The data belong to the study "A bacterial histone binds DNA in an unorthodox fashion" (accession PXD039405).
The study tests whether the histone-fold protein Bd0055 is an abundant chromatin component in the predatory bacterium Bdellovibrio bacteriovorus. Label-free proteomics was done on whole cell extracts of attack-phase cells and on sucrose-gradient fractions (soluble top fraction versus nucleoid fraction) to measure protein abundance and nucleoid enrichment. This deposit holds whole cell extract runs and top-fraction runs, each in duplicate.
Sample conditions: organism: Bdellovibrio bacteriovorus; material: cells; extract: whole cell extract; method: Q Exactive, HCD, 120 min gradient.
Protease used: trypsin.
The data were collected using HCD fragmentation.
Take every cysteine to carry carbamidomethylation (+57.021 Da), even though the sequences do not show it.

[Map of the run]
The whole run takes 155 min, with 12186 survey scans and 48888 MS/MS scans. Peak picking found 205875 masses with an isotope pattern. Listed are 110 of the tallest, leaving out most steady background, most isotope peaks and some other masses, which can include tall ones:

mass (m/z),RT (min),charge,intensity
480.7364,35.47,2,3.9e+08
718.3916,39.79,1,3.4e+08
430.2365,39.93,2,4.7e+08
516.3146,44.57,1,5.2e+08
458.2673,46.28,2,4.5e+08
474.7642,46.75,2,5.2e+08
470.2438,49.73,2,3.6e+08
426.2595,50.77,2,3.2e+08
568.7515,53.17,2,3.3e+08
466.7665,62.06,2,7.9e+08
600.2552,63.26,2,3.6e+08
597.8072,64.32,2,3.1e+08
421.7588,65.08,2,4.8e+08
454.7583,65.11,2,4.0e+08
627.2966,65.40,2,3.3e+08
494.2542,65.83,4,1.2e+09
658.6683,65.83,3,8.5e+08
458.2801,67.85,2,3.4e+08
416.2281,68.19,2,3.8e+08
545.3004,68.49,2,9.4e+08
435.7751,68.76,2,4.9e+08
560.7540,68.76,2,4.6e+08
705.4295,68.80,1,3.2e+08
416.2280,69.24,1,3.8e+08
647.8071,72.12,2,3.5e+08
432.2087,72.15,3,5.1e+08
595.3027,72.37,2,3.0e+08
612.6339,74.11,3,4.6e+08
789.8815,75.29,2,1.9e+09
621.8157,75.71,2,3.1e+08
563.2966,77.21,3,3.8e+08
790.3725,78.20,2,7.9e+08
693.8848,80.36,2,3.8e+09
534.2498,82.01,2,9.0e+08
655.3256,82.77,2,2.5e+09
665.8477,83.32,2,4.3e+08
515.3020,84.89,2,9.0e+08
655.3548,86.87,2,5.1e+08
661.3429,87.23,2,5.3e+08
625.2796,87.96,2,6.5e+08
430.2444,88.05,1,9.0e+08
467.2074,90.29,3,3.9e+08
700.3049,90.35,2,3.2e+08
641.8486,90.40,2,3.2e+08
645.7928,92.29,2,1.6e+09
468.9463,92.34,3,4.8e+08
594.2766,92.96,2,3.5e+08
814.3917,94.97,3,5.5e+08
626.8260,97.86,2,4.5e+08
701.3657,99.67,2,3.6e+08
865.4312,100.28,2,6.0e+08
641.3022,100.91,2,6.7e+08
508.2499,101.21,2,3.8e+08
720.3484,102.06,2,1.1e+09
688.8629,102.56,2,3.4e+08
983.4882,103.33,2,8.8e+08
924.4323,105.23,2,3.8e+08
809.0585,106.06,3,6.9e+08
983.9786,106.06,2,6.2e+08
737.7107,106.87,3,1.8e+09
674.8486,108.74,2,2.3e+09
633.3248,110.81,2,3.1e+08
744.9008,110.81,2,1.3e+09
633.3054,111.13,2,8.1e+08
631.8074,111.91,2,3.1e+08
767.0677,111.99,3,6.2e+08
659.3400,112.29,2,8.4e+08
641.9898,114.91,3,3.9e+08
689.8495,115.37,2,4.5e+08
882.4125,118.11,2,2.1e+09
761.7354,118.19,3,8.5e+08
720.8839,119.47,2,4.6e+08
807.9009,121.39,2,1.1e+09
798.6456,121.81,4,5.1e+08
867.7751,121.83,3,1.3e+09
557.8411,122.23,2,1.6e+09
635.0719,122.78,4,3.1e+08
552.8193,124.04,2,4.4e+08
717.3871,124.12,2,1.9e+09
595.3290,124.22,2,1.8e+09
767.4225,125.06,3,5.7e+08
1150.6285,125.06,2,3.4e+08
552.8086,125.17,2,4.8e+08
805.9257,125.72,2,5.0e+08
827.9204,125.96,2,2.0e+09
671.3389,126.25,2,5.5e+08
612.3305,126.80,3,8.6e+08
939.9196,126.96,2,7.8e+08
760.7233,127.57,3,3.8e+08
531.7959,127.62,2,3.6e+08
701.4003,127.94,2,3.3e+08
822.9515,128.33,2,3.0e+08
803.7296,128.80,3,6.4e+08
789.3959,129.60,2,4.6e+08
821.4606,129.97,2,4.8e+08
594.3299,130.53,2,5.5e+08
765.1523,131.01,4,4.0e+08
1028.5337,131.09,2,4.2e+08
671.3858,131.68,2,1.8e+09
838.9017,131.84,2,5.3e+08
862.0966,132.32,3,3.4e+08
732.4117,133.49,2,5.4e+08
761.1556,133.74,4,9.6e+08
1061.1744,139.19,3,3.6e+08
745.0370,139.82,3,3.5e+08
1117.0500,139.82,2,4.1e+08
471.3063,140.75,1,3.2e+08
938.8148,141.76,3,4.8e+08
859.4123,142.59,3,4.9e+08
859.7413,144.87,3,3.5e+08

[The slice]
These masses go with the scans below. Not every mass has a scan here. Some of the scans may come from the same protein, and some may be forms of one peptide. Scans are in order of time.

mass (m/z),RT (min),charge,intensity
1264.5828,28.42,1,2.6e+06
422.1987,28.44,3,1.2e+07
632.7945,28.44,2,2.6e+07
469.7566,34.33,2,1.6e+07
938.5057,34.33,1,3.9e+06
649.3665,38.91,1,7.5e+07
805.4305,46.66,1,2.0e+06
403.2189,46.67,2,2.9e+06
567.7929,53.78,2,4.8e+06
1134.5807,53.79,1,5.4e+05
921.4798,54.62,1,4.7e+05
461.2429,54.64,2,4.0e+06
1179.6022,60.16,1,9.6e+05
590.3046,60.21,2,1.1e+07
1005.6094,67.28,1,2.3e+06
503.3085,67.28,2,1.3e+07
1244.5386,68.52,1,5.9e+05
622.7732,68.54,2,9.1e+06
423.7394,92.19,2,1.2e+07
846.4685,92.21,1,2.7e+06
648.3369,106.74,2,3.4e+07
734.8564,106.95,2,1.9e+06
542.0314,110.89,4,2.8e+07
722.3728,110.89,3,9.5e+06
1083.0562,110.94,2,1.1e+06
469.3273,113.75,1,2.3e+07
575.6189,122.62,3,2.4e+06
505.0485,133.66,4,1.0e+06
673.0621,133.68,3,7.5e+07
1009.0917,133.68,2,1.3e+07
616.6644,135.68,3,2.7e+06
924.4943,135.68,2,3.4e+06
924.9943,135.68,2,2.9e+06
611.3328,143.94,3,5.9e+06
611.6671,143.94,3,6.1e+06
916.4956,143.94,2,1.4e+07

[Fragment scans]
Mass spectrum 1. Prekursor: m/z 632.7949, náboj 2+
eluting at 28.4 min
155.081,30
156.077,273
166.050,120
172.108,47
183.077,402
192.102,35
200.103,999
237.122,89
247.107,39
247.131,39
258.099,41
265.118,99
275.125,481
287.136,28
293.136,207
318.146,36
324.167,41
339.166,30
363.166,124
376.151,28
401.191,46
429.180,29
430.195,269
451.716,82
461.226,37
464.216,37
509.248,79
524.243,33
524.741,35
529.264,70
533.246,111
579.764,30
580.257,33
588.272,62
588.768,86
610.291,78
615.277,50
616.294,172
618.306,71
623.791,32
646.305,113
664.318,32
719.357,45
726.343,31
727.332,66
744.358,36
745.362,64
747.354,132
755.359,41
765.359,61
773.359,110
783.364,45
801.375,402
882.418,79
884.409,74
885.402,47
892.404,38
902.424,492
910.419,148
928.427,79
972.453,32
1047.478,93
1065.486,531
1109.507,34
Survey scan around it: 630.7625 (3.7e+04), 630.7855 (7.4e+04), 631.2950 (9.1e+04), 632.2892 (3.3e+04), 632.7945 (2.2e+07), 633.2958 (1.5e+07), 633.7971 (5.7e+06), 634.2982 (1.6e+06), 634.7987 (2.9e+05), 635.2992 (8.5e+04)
Annotation:
  156.077 y1 +H
  293.136 y2 +H
  430.195 y3 +H
  529.264 y4 +V
  616.294 y5 +S
  744.358 y6 +Q
  801.375 y7 +G
  401.191 y7 2+
  902.424 y8 +T
  451.716 y8 2+
  1065.486 y9 +Y
  533.246 y9 2+
  200.103 b2 +AQ
  363.166 b3 +Y
  464.216 b4 +T
  972.453 b9
  1109.507 b10 +H
  275.125 y2-H2O
  726.343 y6-H2O
  727.332 y6-NH3
  783.364 y7-H2O
  884.409 y8-H2O
  885.402 y8-NH3
  1047.478 y9-H2O
  524.243 y9-H2O 2+
  588.272 y10-H2O 2+
  588.768 y10-NH3 2+
  183.077 b2-NH3
  172.108 a2
  623.791 prec-H2O 2+
  237.122 internal-YT-CO
  247.107 internal-YT-H2O
  265.118 internal-YT
  287.136 internal-TGQ
  324.167 internal-SVH
  461.226 internal-SVHH
  524.741 y9-H2O 2+ isotope
Proposed sequence: AQYTGQSVHHH, 99%
From: Lon protease (lon, Q6MH16)

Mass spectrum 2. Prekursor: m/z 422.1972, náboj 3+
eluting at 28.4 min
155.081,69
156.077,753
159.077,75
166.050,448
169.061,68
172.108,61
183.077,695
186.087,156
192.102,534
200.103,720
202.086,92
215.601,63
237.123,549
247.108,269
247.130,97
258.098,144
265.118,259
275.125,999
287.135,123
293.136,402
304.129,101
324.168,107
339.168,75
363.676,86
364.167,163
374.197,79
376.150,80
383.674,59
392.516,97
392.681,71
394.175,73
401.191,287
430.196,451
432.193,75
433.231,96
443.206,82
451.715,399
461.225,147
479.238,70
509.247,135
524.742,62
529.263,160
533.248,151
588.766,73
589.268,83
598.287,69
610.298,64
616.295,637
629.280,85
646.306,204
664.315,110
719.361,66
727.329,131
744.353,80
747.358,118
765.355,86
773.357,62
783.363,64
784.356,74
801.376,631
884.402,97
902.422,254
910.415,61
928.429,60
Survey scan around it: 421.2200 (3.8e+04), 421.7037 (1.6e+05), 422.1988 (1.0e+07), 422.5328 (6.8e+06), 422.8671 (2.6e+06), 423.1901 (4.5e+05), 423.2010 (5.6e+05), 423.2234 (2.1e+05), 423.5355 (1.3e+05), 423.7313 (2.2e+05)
The same neutral mass as scan 1, at another charge and at about the same time. The peaks in common include that scan's y4, y5, y6, y7, y7 2+, y8, y8 2+ and y9 2+.
Annotation:
  156.077 y1 +H
  293.136 y2 +H
  430.196 y3 +H
  215.601 y3 2+
  529.263 y4 +V
  616.295 y5 +S
  744.353 y6 +Q
  801.376 y7 +G
  401.191 y7 2+
  902.422 y8 +T
  451.715 y8 2+
  533.248 y9 2+ +Y
  200.103 b2 +AQ
  275.125 y2-H2O
  598.287 y5-H2O
  727.329 y6-NH3
  363.676 y6-H2O 2+
  364.167 y6-NH3 2+
  783.363 y7-H2O
  392.681 y7-NH3 2+
  443.206 y8-NH3 2+
  588.766 y10-NH3 2+
  183.077 b2-NH3
  172.108 a2
  159.077 internal-TG
  186.087 internal-GQ
  237.123 internal-YT-CO
  247.108 internal-YT-H2O
  265.118 internal-YT
  287.135 internal-TGQ
  324.168 internal-SVH
  461.225 internal-SVHH
  589.268 y10-NH3 2+ isotope
Proposed sequence: AQYTGQSVHHH, 99%
From: Lon protease (lon, Q6MH16)

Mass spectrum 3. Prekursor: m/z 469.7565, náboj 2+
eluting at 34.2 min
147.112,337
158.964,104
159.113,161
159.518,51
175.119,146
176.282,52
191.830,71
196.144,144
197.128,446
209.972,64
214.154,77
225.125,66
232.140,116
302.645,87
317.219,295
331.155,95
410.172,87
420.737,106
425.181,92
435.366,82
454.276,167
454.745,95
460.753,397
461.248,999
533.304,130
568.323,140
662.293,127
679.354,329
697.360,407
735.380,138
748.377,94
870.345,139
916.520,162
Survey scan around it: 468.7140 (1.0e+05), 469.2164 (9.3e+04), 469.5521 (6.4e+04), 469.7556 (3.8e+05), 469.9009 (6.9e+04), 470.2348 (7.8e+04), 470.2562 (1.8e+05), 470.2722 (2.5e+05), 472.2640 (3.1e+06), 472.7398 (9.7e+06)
Annotation:
  147.112 y1 +K
  317.219 y3 +GL
  454.276 y4 +H
  568.323 y5 +N
  697.360 y6 +E
  679.354 y6-H2O
  225.125 b2-NH3
  302.645 b5-H2O 2+
  662.293 b6-NH3
  331.155 b6-H2O 2+
  214.154 a2
  460.753 prec-H2O 2+
  461.248 prec-NH3 2+
Proposed sequence: QLENHGLK, 98%
From: Lon protease (lon, Q6MH16)

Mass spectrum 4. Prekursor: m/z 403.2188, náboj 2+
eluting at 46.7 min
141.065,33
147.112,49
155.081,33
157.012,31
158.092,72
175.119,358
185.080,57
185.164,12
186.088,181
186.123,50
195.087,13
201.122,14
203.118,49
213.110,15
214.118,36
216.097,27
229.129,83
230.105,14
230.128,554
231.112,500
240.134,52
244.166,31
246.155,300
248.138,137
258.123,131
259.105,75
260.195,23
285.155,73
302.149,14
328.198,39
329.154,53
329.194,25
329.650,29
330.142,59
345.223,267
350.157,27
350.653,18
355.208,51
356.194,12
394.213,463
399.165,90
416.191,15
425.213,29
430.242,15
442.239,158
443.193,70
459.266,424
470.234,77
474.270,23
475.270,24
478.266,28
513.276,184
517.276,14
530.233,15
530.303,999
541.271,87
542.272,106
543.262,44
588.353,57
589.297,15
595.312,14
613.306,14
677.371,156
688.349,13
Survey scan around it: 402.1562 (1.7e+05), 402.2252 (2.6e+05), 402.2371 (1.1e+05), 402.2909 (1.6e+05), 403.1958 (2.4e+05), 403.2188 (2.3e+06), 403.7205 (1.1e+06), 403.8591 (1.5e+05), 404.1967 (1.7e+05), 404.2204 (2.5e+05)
Annotation:
  175.119 y1 +R
  246.155 y2 +A
  345.223 y3 +V
  459.266 y4 +N
  530.303 y5 +A
  677.371 y6 +F
  158.092 y1-NH3
  229.129 y2-NH3
  328.198 y3-NH3
  442.239 y4-NH3
  513.276 y5-NH3
  258.123 b2-H2O
  259.105 b2-NH3
  330.142 b3-NH3
  542.272 b5-H2O
  613.306 b6-H2O
  248.138 a2
  394.213 prec-H2O 2+
  186.088 internal-AN
  186.123 internal-NV-CO
  214.118 internal-NV
  285.155 internal-ANV
  356.194 internal-ANVA
Proposed sequence: QFANVAR, 99%
From: Lon protease (lon, Q6MH16)

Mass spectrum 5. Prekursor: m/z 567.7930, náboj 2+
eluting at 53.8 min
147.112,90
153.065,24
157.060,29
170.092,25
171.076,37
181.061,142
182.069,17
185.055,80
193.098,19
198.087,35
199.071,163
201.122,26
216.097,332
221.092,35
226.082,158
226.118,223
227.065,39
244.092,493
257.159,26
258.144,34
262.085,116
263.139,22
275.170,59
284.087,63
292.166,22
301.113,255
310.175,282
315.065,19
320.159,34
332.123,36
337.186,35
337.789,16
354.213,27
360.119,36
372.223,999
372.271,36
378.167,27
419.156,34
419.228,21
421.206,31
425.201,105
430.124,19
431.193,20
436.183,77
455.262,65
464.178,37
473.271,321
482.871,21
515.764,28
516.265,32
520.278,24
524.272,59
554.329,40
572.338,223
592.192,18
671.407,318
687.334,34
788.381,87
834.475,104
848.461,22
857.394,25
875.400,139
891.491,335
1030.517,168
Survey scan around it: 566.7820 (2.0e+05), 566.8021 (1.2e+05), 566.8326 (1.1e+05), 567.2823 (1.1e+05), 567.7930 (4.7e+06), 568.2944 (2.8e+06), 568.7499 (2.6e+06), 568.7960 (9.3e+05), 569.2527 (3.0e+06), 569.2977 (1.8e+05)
Annotation:
  147.112 y1 +K
  275.170 y2 +Q
  372.223 y3 +P
  473.271 y4 +T
  572.338 y5 +V
  671.407 y6 +V
  834.475 y7 +Y
  891.491 y8 +G
  244.092 b2 +NE
  301.113 b3 +G
  464.178 b4 +Y
  257.159 y2-H2O
  258.144 y2-NH3
  354.213 y3-H2O
  455.262 y4-H2O
  554.329 y5-H2O
  226.082 b2-H2O
  227.065 b2-NH3
  284.087 b3-NH3
  216.097 a2
  436.183 a4
  193.098 internal-GY-CO
  201.122 internal-VT
  221.092 internal-GY
  226.118 internal-PQ
  263.139 internal-YV
  320.159 internal-GYV
  419.228 internal-GYVV
Proposed sequence: NEGYVVTPQK, 99%
From: Lon protease (lon, Q6MH16)

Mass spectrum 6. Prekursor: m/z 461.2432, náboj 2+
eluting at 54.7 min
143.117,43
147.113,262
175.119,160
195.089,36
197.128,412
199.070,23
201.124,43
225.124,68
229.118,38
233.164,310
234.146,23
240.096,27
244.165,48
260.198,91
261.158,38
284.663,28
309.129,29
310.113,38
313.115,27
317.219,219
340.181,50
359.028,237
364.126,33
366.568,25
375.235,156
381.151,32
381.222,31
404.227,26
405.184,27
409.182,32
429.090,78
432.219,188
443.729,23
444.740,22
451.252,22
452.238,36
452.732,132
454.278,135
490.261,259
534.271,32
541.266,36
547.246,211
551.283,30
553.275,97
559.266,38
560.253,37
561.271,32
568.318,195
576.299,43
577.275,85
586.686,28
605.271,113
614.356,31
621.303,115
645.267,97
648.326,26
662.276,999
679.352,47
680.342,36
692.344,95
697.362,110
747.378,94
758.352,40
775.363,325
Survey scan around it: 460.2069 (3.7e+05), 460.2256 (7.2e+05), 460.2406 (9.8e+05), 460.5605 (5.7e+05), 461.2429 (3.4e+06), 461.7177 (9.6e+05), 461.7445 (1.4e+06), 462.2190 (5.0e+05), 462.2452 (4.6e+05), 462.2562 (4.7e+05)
Relative to scan 3, this peptide measures about 17.03 Da lighter. Recurring here: scan 3's y1, y3, y4, y5 and y6.
Annotation:
  147.113 y1 +K
  260.198 y2 +L
  317.219 y3 +G
  454.278 y4 +H
  568.318 y5 +N
  284.663 y5 2+
  697.362 y6 +E
  225.124 b2 +[Gln->pyro-Glu]-QL
  605.271 b5 +ENH
  775.363 b7 +GL
  679.352 y6-H2O
  680.342 y6-NH3
  340.181 y6-H2O 2+
  645.267 b6-NH3
  758.352 b7-NH3
  197.128 a2
  577.275 a5
  747.378 a7
  452.238 prec-H2O 2+
  452.732 prec-NH3 2+
  309.129 internal-NHG
  381.151 internal-ENH
Proposed sequence: [Gln->pyro-Glu]-QLENHGLK, 99%
From: Lon protease (lon, Q6MH16)

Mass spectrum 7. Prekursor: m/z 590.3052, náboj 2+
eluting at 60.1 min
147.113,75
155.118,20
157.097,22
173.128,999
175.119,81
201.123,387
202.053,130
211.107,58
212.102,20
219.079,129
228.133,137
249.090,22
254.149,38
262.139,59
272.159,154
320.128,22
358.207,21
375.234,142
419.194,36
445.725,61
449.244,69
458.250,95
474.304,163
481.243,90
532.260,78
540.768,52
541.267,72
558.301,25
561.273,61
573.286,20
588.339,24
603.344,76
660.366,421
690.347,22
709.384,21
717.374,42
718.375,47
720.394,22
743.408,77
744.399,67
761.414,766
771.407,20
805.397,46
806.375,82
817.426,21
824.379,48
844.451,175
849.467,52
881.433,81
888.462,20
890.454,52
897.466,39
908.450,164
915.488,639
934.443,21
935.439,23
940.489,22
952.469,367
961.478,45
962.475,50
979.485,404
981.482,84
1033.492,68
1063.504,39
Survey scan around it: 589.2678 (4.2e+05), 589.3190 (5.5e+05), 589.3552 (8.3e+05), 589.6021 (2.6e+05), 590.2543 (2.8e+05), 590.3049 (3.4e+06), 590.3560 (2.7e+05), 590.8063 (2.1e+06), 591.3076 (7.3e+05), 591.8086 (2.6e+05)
Annotation:
  175.119 y1 +R
  375.234 y3 +SL
  474.304 y4 +V
  603.344 y5 +E
  660.366 y6 +G
  761.414 y7 +T
  908.450 y8 +M[Oxidation]
  979.485 y9 +A
  201.123 b2 +TV
  272.159 b3 +A
  419.194 b4 +M[Oxidation]
  358.207 y3-NH3
  743.408 y7-H2O
  844.451 y8-CH4SO
  445.725 y8-H2O 2+
  915.488 y9-CH4SO
  961.478 y9-H2O
  481.243 y9-H2O 2+
  254.149 b3-H2O
  173.128 a2
  558.301 prec-CH4SO 2+
  219.079 internal-AM[Oxidation]
  249.090 internal-M[Oxidation]T
  320.128 internal-AM[Oxidation]T
  962.475 y9-H2O isotope
Proposed sequence: TVAM[Oxidation]TGEVSLR, 99%
From: Lon protease (lon, Q6MH16)

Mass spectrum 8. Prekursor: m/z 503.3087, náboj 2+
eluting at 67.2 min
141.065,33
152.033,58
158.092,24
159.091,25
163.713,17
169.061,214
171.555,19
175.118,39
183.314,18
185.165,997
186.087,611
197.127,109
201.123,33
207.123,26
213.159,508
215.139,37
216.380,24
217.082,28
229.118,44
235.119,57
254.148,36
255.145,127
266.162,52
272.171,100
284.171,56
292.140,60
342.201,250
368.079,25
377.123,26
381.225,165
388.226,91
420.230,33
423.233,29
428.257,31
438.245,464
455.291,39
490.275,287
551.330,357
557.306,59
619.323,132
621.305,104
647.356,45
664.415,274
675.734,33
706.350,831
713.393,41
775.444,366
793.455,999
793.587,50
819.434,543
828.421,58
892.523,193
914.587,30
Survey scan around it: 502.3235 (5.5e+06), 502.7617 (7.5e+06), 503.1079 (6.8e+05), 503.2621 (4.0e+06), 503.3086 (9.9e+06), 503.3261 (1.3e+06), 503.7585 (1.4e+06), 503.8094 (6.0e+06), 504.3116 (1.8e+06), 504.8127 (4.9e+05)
Annotation:
  284.171 y2 +HK
  381.225 y3 +P
  438.245 y4 +G
  551.330 y5 +L
  664.415 y6 +L
  793.455 y7 +E
  892.523 y8 +V
  213.159 b2 +LV
  342.201 b3 +E
  266.162 y2-H2O
  775.444 y7-H2O
  388.226 y7-H2O 2+
  185.165 a2
  201.123 internal-VE-CO
  207.123 internal-PH-CO
  229.118 internal-VE
  235.119 internal-PH
  292.140 internal-GPH
Proposed sequence: LVELLGPHK, 99%
From: Lon protease (lon, Q6MH16)

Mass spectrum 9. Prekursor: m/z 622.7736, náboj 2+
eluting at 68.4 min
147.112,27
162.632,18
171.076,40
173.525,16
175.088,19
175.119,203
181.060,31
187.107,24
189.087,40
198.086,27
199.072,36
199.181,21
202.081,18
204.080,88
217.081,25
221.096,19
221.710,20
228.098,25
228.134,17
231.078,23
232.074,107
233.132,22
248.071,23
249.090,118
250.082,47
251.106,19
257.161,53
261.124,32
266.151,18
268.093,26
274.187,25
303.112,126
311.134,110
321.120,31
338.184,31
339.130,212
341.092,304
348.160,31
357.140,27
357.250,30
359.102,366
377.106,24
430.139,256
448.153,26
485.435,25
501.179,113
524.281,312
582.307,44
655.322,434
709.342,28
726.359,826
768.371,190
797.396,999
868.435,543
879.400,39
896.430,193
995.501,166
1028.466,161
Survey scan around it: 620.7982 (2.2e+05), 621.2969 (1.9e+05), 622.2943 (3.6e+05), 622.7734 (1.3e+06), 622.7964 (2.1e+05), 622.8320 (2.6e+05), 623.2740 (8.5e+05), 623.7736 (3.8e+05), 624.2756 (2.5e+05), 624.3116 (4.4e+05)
Annotation:
  175.119 y1 +R
  274.187 y2 +V
  524.281 y4 +SY
  655.322 y5 +M
  726.359 y6 +A
  797.396 y7 +A
  868.435 y8 +A
  1028.466 y9 +C
  217.081 b2 +ES
  448.153 b4 +CA
  257.161 y2-NH3
  199.072 b2-H2O
  359.102 b3-H2O
  430.139 b4-H2O
  501.179 b5-H2O
  189.087 a2
  204.080 internal-CA-CO
  232.074 internal-CA
  248.071 internal-SC
  303.112 internal-CAA
Proposed sequence: ESCAAAMSYVR, 99%
From: Lon protease (lon, Q6MH16)
Apparently also in the isolation window: M[Oxidation]TVQGEMIYR (2+), giving b2 249.090, y2 338.184, b3 348.160, y4 582.307, y6 768.371, y7 896.430, y8 995.501

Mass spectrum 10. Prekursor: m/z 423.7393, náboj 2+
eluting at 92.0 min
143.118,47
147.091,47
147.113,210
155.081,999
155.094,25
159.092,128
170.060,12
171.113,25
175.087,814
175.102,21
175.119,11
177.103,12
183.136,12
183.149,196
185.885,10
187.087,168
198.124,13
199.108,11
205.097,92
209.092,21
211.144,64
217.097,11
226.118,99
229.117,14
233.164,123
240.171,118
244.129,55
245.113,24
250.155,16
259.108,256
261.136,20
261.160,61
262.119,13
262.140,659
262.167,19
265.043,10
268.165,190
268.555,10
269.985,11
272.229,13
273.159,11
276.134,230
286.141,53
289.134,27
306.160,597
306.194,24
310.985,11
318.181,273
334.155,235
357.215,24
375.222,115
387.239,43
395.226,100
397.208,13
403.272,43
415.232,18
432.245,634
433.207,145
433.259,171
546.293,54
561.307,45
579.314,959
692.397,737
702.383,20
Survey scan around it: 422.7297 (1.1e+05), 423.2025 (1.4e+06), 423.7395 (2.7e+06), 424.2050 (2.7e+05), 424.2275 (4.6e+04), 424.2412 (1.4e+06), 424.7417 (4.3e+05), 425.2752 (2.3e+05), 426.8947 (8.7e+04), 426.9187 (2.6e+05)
Annotation:
  147.113 y1 +K
  262.140 y2 +D
  375.222 y3 +L
  432.245 y4 +G
  579.314 y5 +F
  692.397 y6 +L
  395.226 y7 2+ +P
  155.081 b2 +GP
  268.165 b3 +L
  415.232 b4 +F
  244.129 y2-H2O
  245.113 y2-NH3
  357.215 y3-H2O
  561.307 y5-H2O
  250.155 b3-H2O
  240.171 a3
  387.239 a4
  143.118 internal-GL-CO
  171.113 internal-GL
  177.103 internal-FG-CO
  183.149 internal-PL-CO
  205.097 internal-FG
  211.144 internal-PL
  229.117 internal-LD
  233.164 internal-LF-CO
  261.160 internal-LF
  286.141 internal-GLD
  318.181 internal-LFG
  433.207 internal-FGLD
Proposed sequence: GPLFGLDK, 99%
From: Lon protease (lon, Q6MH16)

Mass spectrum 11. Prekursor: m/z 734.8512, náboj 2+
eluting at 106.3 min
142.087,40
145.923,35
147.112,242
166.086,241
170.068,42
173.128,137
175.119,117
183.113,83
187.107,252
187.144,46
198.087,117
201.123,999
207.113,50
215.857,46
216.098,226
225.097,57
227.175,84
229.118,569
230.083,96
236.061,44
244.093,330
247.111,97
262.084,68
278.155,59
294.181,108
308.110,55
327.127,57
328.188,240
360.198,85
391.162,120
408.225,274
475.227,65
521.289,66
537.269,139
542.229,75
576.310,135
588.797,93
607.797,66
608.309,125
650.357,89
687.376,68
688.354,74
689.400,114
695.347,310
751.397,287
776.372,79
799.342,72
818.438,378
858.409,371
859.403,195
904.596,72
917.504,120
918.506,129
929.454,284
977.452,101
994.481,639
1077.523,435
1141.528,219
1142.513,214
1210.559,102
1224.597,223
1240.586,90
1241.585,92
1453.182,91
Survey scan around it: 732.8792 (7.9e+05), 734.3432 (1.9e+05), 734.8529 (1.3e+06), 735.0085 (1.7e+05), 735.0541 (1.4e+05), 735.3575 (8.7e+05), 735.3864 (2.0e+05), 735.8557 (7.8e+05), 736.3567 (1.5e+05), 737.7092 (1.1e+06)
Annotation:
  147.112 y1 +K
  294.181 y2 +F
  408.225 y3 +N
  537.269 y4 +E
  650.357 y5 +L
  751.397 y6 +T
  994.481 y8 +NE
  1141.528 y9 +M[Oxidation]
  1240.586 y10 +V
  229.118 b2 +DI
  328.188 b3 +V
  475.227 b4 +M[Oxidation]
  977.452 y8-NH3
  1077.523 y9-CH4SO
  201.123 a2
  360.198 internal-IVM[Oxidation]
  391.162 internal-ENF
  1241.585 y10 isotope
Proposed sequence: DIVM[Oxidation]NETLENFK, 99%
From: Lon protease (lon, Q6MH16)

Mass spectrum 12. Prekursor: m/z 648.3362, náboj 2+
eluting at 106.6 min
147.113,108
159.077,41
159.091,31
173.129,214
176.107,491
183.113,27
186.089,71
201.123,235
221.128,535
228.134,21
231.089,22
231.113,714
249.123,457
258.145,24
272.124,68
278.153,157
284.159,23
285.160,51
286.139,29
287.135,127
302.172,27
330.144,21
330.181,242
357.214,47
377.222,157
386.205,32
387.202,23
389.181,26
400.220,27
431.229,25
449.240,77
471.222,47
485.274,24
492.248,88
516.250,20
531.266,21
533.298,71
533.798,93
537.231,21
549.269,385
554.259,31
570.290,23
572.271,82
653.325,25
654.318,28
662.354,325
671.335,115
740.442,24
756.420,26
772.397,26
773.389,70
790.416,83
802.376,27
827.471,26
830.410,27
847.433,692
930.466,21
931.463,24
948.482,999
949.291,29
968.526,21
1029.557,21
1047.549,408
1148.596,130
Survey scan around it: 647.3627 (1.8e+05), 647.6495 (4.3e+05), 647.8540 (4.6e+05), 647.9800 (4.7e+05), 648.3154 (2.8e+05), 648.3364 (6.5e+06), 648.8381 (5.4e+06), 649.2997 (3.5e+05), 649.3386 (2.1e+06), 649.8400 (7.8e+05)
Annotation:
  147.113 y1 +K
  278.153 y2 +M
  377.222 y3 +V
  492.248 y4 +D
  549.269 y5 +G
  662.354 y6 +L
  790.416 y7 +Q
  847.433 y8 +G
  948.482 y9 +T
  1047.549 y10 +V
  1148.596 y11 +T
  249.123 b2 +FT
  449.240 b4 +VT
  772.397 y7-H2O
  773.389 y7-NH3
  830.410 y8-NH3
  930.466 y9-H2O
  931.463 y9-NH3
  231.113 b2-H2O
  330.181 b3-H2O
  431.229 b4-H2O
  221.128 a2
  159.077 internal-TG
  173.129 internal-TV-CO
  183.113 internal-TV-H2O
  186.089 internal-GQ
  201.123 internal-TV
  258.145 internal-VTG
  272.124 internal-GDV
  284.159 internal-TVT-H2O
  286.139 internal-LGD
  287.135 internal-TGQ
  302.172 internal-TVT
  386.205 internal-VTGQ
  400.220 internal-TGQL
Proposed sequence: FTVTGQLGDVMK, 99%
From: Lon protease (lon, Q6MH16)

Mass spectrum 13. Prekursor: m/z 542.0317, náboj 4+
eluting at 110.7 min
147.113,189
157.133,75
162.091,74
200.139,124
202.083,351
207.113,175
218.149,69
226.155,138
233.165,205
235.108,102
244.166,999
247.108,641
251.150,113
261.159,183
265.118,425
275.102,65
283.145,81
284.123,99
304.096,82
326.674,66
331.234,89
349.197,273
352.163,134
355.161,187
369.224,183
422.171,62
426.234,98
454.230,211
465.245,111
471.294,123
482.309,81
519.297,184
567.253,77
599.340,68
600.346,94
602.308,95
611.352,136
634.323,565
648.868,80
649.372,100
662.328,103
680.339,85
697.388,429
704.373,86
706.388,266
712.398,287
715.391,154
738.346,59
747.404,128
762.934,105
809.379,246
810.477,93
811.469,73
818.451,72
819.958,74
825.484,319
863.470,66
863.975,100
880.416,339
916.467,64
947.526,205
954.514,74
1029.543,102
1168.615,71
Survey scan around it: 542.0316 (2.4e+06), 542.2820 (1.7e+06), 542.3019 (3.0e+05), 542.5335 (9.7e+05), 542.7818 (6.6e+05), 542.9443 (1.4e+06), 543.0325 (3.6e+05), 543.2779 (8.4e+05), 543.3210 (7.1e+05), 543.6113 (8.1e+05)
Annotation:
  147.113 y1 +K
  244.166 y2 +P
  471.294 y5 +GAV
  697.388 y7 +PE
  349.197 y7 2+
  810.477 y8 +L
  947.526 y9 +H
  599.340 y11 2+ +HI
  648.868 y12 2+ +V
  706.388 y13 2+ +D
  762.934 y14 2+ +I
  819.958 y15 2+ +N
  863.470 y16 2+ +S
  226.155 y2-H2O
  275.102 b2-H2O
  422.171 b3-H2O
  265.118 a2
  284.123 internal-PEG
  352.163 internal-DVH
  355.161 internal-PEGA
  454.230 internal-PEGAV
  465.245 internal-IDVH
  649.372 y12 2+ isotope
  863.975 y16 2+ isotope
Proposed sequence: EYFSNIDVHIHLPEGAVPK, 99%
From: Lon protease (lon, Q6MH16)

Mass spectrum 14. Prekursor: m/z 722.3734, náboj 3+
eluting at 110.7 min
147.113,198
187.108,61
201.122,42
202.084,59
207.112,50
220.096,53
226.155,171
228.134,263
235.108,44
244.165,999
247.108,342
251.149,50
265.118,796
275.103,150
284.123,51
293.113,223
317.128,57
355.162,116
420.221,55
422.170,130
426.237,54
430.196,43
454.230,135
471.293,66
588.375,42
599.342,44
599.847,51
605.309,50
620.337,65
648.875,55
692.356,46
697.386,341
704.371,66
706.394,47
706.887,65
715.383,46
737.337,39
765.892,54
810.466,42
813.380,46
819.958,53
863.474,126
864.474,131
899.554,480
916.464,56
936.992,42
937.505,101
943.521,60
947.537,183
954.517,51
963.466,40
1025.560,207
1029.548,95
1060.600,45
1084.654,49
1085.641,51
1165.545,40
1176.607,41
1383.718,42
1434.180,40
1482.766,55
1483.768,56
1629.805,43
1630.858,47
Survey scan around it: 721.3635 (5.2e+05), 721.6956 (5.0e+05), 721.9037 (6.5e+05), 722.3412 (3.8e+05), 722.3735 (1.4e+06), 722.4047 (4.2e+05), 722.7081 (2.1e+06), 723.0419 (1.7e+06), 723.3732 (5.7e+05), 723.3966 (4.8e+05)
The same neutral mass as scan 13, in a different charge state and at about the same time. The peaks in common include that scan's y7, y8, y9, y11 2+, y12 2+, y13 2+, y15 2+ and y16 2+.
Annotation:
  147.113 y1 +K
  244.165 y2 +P
  471.293 y5 +GAV
  697.386 y7 +PE
  810.466 y8 +L
  947.537 y9 +H
  1060.600 y10 +I
  599.342 y11 2+ +H
  648.875 y12 2+ +V
  706.394 y13 2+ +D
  819.958 y15 2+ +NI
  863.474 y16 2+ +S
  936.992 y17 2+ +F
  293.113 b2 +EY
  226.155 y2-H2O
  275.103 b2-H2O
  422.170 b3-H2O
  265.118 a2
  202.084 internal-SN
  207.112 internal-FS-CO
  228.134 internal-NI
  235.108 internal-FS
  251.149 internal-HI
  284.123 internal-PEG
  355.162 internal-PEGA
  430.196 internal-SNID
  454.230 internal-PEGAV
  599.847 y11 2+ isotope
Proposed sequence: EYFSNIDVHIHLPEGAVPK, 99%
From: Lon protease (lon, Q6MH16)

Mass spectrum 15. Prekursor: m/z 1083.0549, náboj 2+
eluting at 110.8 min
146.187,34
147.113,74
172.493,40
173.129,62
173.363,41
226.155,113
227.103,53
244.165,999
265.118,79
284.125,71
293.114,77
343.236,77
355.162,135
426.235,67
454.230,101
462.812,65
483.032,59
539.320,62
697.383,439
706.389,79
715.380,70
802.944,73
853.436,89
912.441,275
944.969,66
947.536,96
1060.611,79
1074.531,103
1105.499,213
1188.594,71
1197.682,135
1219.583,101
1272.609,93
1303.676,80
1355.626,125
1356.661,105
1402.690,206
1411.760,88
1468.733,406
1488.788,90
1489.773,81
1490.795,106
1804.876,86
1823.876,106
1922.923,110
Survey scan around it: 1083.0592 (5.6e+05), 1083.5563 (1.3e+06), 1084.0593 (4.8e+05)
The same neutral mass as scan 13, in a different charge state and at about the same time. Shared peaks include scan 13's y1, y2, y7, y9 and y13 2+.
Annotation:
  147.113 y1 +K
  244.165 y2 +P
  343.236 y3 +V
  697.383 y7
  947.536 y9 +HL
  1060.611 y10 +I
  1197.682 y11 +H
  1411.760 y13 +DV
  706.389 y13 2+
  293.114 b2 +EY
  1105.499 b9
  1355.626 b11 +IH
  1468.733 b12 +L
  226.155 y2-H2O
  1804.876 b16-H2O
  265.118 a2
  1074.531 prec-NH3 2+
  227.103 internal-PE
  284.125 internal-PEG
  355.162 internal-PEGA
  454.230 internal-PEGAV
Proposed sequence: EYFSNIDVHIHLPEGAVPK, 99%
From: Lon protease (lon, Q6MH16)

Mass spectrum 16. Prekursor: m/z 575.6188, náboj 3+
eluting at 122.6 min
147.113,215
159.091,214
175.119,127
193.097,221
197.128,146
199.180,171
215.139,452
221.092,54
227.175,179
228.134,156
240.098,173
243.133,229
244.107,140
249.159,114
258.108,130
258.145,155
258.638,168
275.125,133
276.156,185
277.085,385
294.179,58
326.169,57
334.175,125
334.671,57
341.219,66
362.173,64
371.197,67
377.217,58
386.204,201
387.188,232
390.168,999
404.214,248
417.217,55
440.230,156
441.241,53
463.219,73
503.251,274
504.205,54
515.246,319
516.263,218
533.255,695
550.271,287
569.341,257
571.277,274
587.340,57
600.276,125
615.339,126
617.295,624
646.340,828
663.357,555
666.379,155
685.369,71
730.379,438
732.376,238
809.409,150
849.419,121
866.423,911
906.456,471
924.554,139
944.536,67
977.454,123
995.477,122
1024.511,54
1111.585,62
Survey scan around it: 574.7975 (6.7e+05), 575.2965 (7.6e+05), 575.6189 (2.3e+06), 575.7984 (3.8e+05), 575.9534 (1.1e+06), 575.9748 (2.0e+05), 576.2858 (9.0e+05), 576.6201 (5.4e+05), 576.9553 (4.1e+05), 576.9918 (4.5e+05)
Annotation:
  147.113 y1 +K
  276.156 y2 +E
  404.214 y3 +Q
  533.255 y4 +E
  646.340 y5 +I
  809.409 y6 +Y
  866.423 y7 +G
  995.477 y8 +E
  277.085 b2 +M[Oxidation]E
  390.168 b3 +I
  503.251 b4 +I
  617.295 b5 +N
  730.379 b6 +L
  258.145 y2-H2O
  386.204 y3-H2O
  387.188 y3-NH3
  515.246 y4-H2O
  977.454 y8-H2O
  326.169 b3-CH4SO
  600.276 b5-NH3
  666.379 b6-CH4SO
  362.173 a3
  193.097 internal-GY-CO
  199.180 internal-II-CO
  215.139 internal-EI-CO
  221.092 internal-GY
  227.175 internal-II
  228.134 internal-IN
  240.098 internal-EQ-H2O
  243.133 internal-EI
  258.108 internal-EQ
  334.175 internal-GYI
  341.219 internal-IIN
  463.219 internal-LEGY
Proposed sequence: M[Oxidation]EIINLEGYIEQEK, 99%
From: Lon protease (lon, Q6MH16)

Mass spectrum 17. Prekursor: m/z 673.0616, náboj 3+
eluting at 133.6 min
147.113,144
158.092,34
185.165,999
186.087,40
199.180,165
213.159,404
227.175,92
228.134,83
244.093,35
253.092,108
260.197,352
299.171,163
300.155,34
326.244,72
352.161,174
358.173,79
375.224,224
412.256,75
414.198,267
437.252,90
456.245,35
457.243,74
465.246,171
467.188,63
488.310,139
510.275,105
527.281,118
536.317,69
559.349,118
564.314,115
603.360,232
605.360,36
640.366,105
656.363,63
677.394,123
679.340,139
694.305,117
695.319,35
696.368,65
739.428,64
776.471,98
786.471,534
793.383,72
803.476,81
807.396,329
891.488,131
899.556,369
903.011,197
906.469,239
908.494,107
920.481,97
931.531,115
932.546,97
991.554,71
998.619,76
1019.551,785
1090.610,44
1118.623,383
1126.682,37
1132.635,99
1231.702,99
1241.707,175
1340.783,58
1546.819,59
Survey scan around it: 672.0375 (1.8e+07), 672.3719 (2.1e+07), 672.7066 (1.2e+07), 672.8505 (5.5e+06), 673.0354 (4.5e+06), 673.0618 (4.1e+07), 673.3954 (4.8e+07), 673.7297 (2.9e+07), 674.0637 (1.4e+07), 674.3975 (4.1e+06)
Annotation:
  147.113 y1 +K
  260.197 y2 +I
  375.224 y3 +D
  488.310 y4 +L
  559.349 y5 +A
  786.471 y7 +IN
  899.556 y8 +L
  998.619 y9 +V
  1126.682 y10 +Q
  1241.707 y11 +D
  1340.783 y12 +V
  739.428 y13 2+ +H
  903.011 y16 2+ +LVD
  213.159 b2 +VI
  326.244 b3 +L
  677.394 b6 +VDH
  776.471 b7 +V
  891.488 b8 +D
  1019.551 b9 +Q
  510.275 b9 2+
  1118.623 b10 +V
  1231.702 b11 +L
  656.363 y6-NH3
  185.165 a2
  991.554 a9
  158.092 internal-NA-CO
  186.087 internal-NA
  199.180 internal-IL-CO
  227.175 internal-IL
  228.134 internal-QV
  244.093 internal-DQ
  253.092 internal-DH
  299.171 internal-INA
  300.155 internal-ALD
  352.161 internal-VDH
  412.256 internal-LINA
  414.198 internal-NALD
  456.245 internal-DQVL
  465.246 internal-LVDH
  467.188 internal-DHVD
Proposed sequence: VILVDHVDQVLINALDIK, 99%
From: Lon protease (lon, Q6MH16)

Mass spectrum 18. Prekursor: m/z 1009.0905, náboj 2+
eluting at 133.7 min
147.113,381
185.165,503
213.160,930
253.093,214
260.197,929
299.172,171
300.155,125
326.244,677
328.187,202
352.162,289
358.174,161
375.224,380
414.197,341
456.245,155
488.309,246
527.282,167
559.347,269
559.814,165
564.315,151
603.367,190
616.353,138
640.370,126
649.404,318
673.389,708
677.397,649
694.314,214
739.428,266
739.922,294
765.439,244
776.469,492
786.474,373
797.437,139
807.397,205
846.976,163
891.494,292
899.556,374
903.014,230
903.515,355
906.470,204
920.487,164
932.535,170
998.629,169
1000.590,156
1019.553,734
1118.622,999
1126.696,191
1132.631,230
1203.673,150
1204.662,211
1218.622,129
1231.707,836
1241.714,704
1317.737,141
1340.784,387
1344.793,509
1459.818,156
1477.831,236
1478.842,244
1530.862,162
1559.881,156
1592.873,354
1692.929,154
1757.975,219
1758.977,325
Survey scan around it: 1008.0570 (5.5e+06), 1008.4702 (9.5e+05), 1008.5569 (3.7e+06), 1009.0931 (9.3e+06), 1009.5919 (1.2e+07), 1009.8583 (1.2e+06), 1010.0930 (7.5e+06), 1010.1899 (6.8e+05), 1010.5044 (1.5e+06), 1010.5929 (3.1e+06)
Same neutral mass as scan 17, at another charge and at about the same time. Shared peaks include that scan's y7, y8, y9, y10, y11, y12, y13 2+ and y16 2+.
Annotation:
  147.113 y1 +K
  260.197 y2 +I
  375.224 y3 +D
  488.309 y4 +L
  559.347 y5 +A
  673.389 y6 +N
  786.474 y7 +I
  899.556 y8 +L
  998.629 y9 +V
  1126.696 y10 +Q
  1241.714 y11 +D
  1340.784 y12 +V
  1477.831 y13 +H
  739.428 y13 2+
  1592.873 y14 +D
  903.014 y16 2+ +LV
  213.160 b2 +VI
  326.244 b3 +L
  677.397 b6 +VDH
  776.469 b7 +V
  891.494 b8 +D
  1019.553 b9 +Q
  1118.622 b10 +V
  559.814 b10 2+
  1231.707 b11 +L
  616.353 b11 2+
  1344.793 b12 +I
  765.439 b14 2+ +NA
  1757.975 b16 +LD
  1459.818 y13-H2O
  185.165 a2
  649.404 a6
  253.093 internal-DH
  299.172 internal-INA
  300.155 internal-ALD
  328.187 internal-LVD
  352.162 internal-VDH
  414.197 internal-NALD
  456.245 internal-DQVL
  903.515 y16 2+ isotope
  1478.842 y13 isotope
  1758.977 b16 isotope
Proposed sequence: VILVDHVDQVLINALDIK, 99%
From: Lon protease (lon, Q6MH16)

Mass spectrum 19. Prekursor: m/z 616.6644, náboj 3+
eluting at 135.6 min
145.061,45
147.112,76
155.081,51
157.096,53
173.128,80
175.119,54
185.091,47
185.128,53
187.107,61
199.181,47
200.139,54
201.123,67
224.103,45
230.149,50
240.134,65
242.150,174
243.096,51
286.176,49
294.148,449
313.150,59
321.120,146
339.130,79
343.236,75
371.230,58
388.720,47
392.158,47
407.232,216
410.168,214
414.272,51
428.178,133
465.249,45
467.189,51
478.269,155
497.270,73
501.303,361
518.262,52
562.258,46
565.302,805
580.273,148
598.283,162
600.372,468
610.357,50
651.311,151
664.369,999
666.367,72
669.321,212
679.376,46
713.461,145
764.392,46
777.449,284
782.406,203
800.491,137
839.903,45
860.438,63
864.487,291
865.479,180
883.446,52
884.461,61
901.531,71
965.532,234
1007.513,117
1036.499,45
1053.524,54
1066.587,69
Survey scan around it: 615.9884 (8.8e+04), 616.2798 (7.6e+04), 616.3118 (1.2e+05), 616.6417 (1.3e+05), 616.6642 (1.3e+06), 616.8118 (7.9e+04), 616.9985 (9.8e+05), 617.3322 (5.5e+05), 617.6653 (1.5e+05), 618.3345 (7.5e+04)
Annotation:
  147.112 y1 +K
  294.148 y2 +M[Oxidation]
  407.232 y3 +I
  478.269 y4 +A
  565.302 y5 +S
  664.369 y6 +V
  777.449 y7 +I
  864.487 y8 +S
  965.532 y9 +T
  1066.587 y10 +T
  428.178 b5
  598.283 b7 +GI
  669.321 b8 +A
  782.406 b9 +L
  883.446 b10 +T
  230.149 y2-CH4SO
  343.236 y3-CH4SO
  414.272 y4-CH4SO
  501.303 y5-CH4SO
  600.372 y6-CH4SO
  713.461 y7-CH4SO
  800.491 y8-CH4SO
  901.531 y9-CH4SO
  339.130 b4-H2O
  410.168 b5-H2O
  467.189 b6-H2O
  580.273 b7-H2O
  651.311 b8-H2O
  764.392 b9-H2O
  1053.524 b12-H2O
  145.061 a2
  155.081 internal-GP
  157.096 internal-PS-CO
  173.128 internal-SI-CO
  185.091 internal-PS
  185.128 internal-IA
  187.107 internal-VS
  201.123 internal-SI
  242.150 internal-AGI
  286.176 internal-ALT
  313.150 internal-GPSA
  371.230 internal-IVSA
  497.270 internal-PSAGIA
Proposed sequence: DGPSAGIALTTSIVSAIM[Oxidation]K, 99%
From: Lon protease (lon, Q6MH16)

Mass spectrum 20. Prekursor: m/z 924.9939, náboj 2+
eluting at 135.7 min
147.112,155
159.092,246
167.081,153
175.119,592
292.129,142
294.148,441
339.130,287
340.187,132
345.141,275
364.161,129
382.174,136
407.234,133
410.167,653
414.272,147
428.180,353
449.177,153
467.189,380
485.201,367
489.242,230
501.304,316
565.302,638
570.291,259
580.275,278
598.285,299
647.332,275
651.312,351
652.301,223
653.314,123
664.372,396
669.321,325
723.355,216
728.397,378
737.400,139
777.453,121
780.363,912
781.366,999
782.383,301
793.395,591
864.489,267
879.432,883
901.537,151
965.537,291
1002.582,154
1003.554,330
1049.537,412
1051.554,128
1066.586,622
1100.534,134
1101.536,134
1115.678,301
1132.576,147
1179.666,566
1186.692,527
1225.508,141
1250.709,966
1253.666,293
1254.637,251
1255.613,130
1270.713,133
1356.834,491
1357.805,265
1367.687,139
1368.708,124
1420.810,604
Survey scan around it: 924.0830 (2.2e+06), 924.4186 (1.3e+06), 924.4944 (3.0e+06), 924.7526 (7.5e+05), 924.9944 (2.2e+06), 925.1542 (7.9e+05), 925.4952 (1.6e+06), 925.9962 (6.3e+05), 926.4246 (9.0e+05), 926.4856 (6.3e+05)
Annotation:
  147.112 y1 +K
  294.148 y2 +M[Oxidation]
  407.234 y3 +I
  565.302 y5 +SA
  664.372 y6 +V
  777.453 y7 +I
  864.489 y8 +S
  965.537 y9 +T
  1066.586 y10 +T
  1179.666 y11 +L
  1250.709 y12 +A
  1420.810 y14 +GI
  428.180 b5
  485.201 b6 +G
  598.285 b7 +I
  669.321 b8 +A
  414.272 y4-CH4SO
  501.304 y5-CH4SO
  901.537 y9-CH4SO
  1002.582 y10-CH4SO
  339.130 b4-H2O
  410.167 b5-H2O
  467.189 b6-H2O
  580.275 b7-H2O
  651.312 b8-H2O
  570.291 a7
Proposed sequence: DGPSAGIALTTSIVSAIM[Oxidation]K via the M+1 peak, 99%
From: Lon protease (lon, Q6MH16)

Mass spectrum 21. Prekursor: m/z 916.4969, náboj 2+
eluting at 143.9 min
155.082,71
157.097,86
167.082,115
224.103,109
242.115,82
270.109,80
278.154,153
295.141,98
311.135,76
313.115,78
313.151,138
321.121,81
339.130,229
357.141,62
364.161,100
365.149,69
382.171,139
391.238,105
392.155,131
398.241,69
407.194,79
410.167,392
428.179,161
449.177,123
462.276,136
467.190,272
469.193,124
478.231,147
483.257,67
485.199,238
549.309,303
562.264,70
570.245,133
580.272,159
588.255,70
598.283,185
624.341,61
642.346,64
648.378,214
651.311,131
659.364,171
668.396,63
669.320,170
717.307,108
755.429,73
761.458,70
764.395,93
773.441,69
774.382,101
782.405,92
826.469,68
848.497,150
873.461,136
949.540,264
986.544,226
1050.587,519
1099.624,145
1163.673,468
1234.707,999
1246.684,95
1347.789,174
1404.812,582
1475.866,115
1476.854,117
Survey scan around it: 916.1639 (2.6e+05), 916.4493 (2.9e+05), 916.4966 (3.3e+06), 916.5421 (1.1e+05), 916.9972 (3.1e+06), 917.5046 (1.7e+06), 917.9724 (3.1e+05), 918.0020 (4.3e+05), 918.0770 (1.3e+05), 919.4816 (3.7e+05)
Relative to scan 19, this peptide measures about 15.99 Da lighter. Recurring here: that scan's b5, b7, b8 and b9. Moved by the same mass: scan 19's y2 to 278.154, y3 to 391.238, y4 to 462.276, y5 to 549.309, y6 to 648.378.
Annotation:
  278.154 y2 +MK
  391.238 y3 +I
  462.276 y4 +A
  549.309 y5 +S
  648.378 y6 +V
  761.458 y7 +I
  848.497 y8 +S
  949.540 y9 +T
  1050.587 y10 +T
  1163.673 y11 +L
  1234.707 y12 +A
  1347.789 y13 +I
  1404.812 y14 +G
  1475.866 y15 +A
  270.109 b3 +DGP
  357.141 b4 +S
  428.179 b5 +A
  485.199 b6 +G
  598.283 b7 +I
  669.320 b8 +A
  782.405 b9 +L
  339.130 b4-H2O
  410.167 b5-H2O
  467.190 b6-H2O
  580.272 b7-H2O
  651.311 b8-H2O
  764.395 b9-H2O
  242.115 a3
  155.082 internal-GP
  313.151 internal-GPSA
Proposed sequence: DGPSAGIALTTSIVSAIMK, 99%
From: Lon protease (lon, Q6MH16)

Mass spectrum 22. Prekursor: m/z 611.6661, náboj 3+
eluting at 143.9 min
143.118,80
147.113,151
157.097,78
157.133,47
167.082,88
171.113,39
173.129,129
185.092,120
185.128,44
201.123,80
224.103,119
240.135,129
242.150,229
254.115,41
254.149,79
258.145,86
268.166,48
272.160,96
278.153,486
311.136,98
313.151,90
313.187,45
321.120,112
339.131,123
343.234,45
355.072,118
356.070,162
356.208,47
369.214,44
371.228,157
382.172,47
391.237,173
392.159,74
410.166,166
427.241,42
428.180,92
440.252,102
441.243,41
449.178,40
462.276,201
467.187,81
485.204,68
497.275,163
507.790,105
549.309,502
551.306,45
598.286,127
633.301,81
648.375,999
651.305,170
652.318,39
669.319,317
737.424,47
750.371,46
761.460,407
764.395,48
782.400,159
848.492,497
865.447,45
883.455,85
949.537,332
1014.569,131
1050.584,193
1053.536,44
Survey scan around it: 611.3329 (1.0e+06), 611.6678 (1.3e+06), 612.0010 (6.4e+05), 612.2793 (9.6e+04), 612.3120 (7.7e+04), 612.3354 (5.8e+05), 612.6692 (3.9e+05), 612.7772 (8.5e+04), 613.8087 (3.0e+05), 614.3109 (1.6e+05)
Annotation:
  147.113 y1 +K
  278.153 y2 +M
  391.237 y3 +I
  462.276 y4 +A
  549.309 y5 +S
  648.375 y6 +V
  761.460 y7 +I
  848.492 y8 +S
  949.537 y9 +T
  1050.584 y10 +T
  428.180 b5
  485.204 b6 +G
  598.286 b7 +I
  669.319 b8 +A
  782.400 b9 +L
  883.455 b10 +T
  339.131 b4-H2O
  410.166 b5-H2O
  467.187 b6-H2O
  651.305 b8-H2O
  764.395 b9-H2O
  865.447 b10-H2O
  1053.536 b12-H2O
  143.118 internal-GI-CO
  157.097 internal-PS-CO
  157.133 internal-IA-CO
  167.082 internal-PS-H2O
  171.113 internal-GI
  173.129 internal-SI-CO
  185.092 internal-PS
  185.128 internal-IA
  201.123 internal-SI
  240.135 internal-VSA-H2O
  242.150 internal-AGI
  254.149 internal-SAI-H2O
  258.145 internal-VSA
  272.160 internal-SAI
  313.151 internal-GPSA
  313.187 internal-AGIA
  371.228 internal-IVSA
  497.275 internal-PSAGIA
Proposed sequence: DGPSAGIALTTSIVSAIMK via the M+1 peak, 99%
From: Lon protease (lon, Q6MH16)

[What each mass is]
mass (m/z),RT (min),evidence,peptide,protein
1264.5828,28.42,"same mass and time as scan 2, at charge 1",AQYTGQSVHHH,lon
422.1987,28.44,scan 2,AQYTGQSVHHH,lon
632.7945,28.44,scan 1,AQYTGQSVHHH,lon
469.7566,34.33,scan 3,QLENHGLK,lon
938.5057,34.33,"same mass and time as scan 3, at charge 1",QLENHGLK,lon
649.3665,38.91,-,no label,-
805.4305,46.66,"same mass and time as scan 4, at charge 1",QFANVAR,lon
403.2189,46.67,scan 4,QFANVAR,lon
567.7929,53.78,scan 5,NEGYVVTPQK,lon
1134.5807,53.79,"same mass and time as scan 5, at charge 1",NEGYVVTPQK,lon
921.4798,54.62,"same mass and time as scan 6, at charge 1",[Gln->pyro-Glu]-QLENHGLK,lon
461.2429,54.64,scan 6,[Gln->pyro-Glu]-QLENHGLK,lon
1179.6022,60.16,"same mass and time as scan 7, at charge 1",TVAM[Oxidation]TGEVSLR,lon
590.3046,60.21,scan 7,TVAM[Oxidation]TGEVSLR,lon
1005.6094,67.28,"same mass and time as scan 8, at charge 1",LVELLGPHK,lon
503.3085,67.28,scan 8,LVELLGPHK,lon
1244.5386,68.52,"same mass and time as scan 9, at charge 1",ESCAAAMSYVR,lon
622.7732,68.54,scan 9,ESCAAAMSYVR,lon
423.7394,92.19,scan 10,GPLFGLDK,lon
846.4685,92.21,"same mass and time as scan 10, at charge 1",GPLFGLDK,lon
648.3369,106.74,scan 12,FTVTGQLGDVMK,lon
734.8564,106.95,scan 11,DIVM[Oxidation]NETLENFK,lon
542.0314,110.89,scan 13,EYFSNIDVHIHLPEGAVPK,lon
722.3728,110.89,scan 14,EYFSNIDVHIHLPEGAVPK,lon
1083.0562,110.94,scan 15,EYFSNIDVHIHLPEGAVPK,lon
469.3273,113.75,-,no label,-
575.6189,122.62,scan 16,M[Oxidation]EIINLEGYIEQEK,lon
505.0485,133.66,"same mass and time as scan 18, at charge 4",VILVDHVDQVLINALDIK,lon
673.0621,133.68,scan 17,VILVDHVDQVLINALDIK,lon
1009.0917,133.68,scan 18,VILVDHVDQVLINALDIK,lon
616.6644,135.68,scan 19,DGPSAGIALTTSIVSAIM[Oxidation]K,lon
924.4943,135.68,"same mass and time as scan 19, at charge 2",DGPSAGIALTTSIVSAIM[Oxidation]K,lon
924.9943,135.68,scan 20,DGPSAGIALTTSIVSAIM[Oxidation]K via the M+1 peak,lon
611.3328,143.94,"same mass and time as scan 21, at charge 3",DGPSAGIALTTSIVSAIMK,lon
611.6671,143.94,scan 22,DGPSAGIALTTSIVSAIMK via the M+1 peak,lon
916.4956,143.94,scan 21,DGPSAGIALTTSIVSAIMK,lon

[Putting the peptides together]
- Scans 1, 2, 3, 4, 5, 6, 7, 8, 9, 10, 11, 12, 13, 14, 15, 16, 17, 18, 19, 20, 21 and 22: 14 peptides of Lon protease (lon, Q6MH16). These scans cover residues 484-497, 509-516, 546-552, 557-568, 594-612, 653-675, 678-723, 729-739, 786-803 and 821-831 of its 831 residues.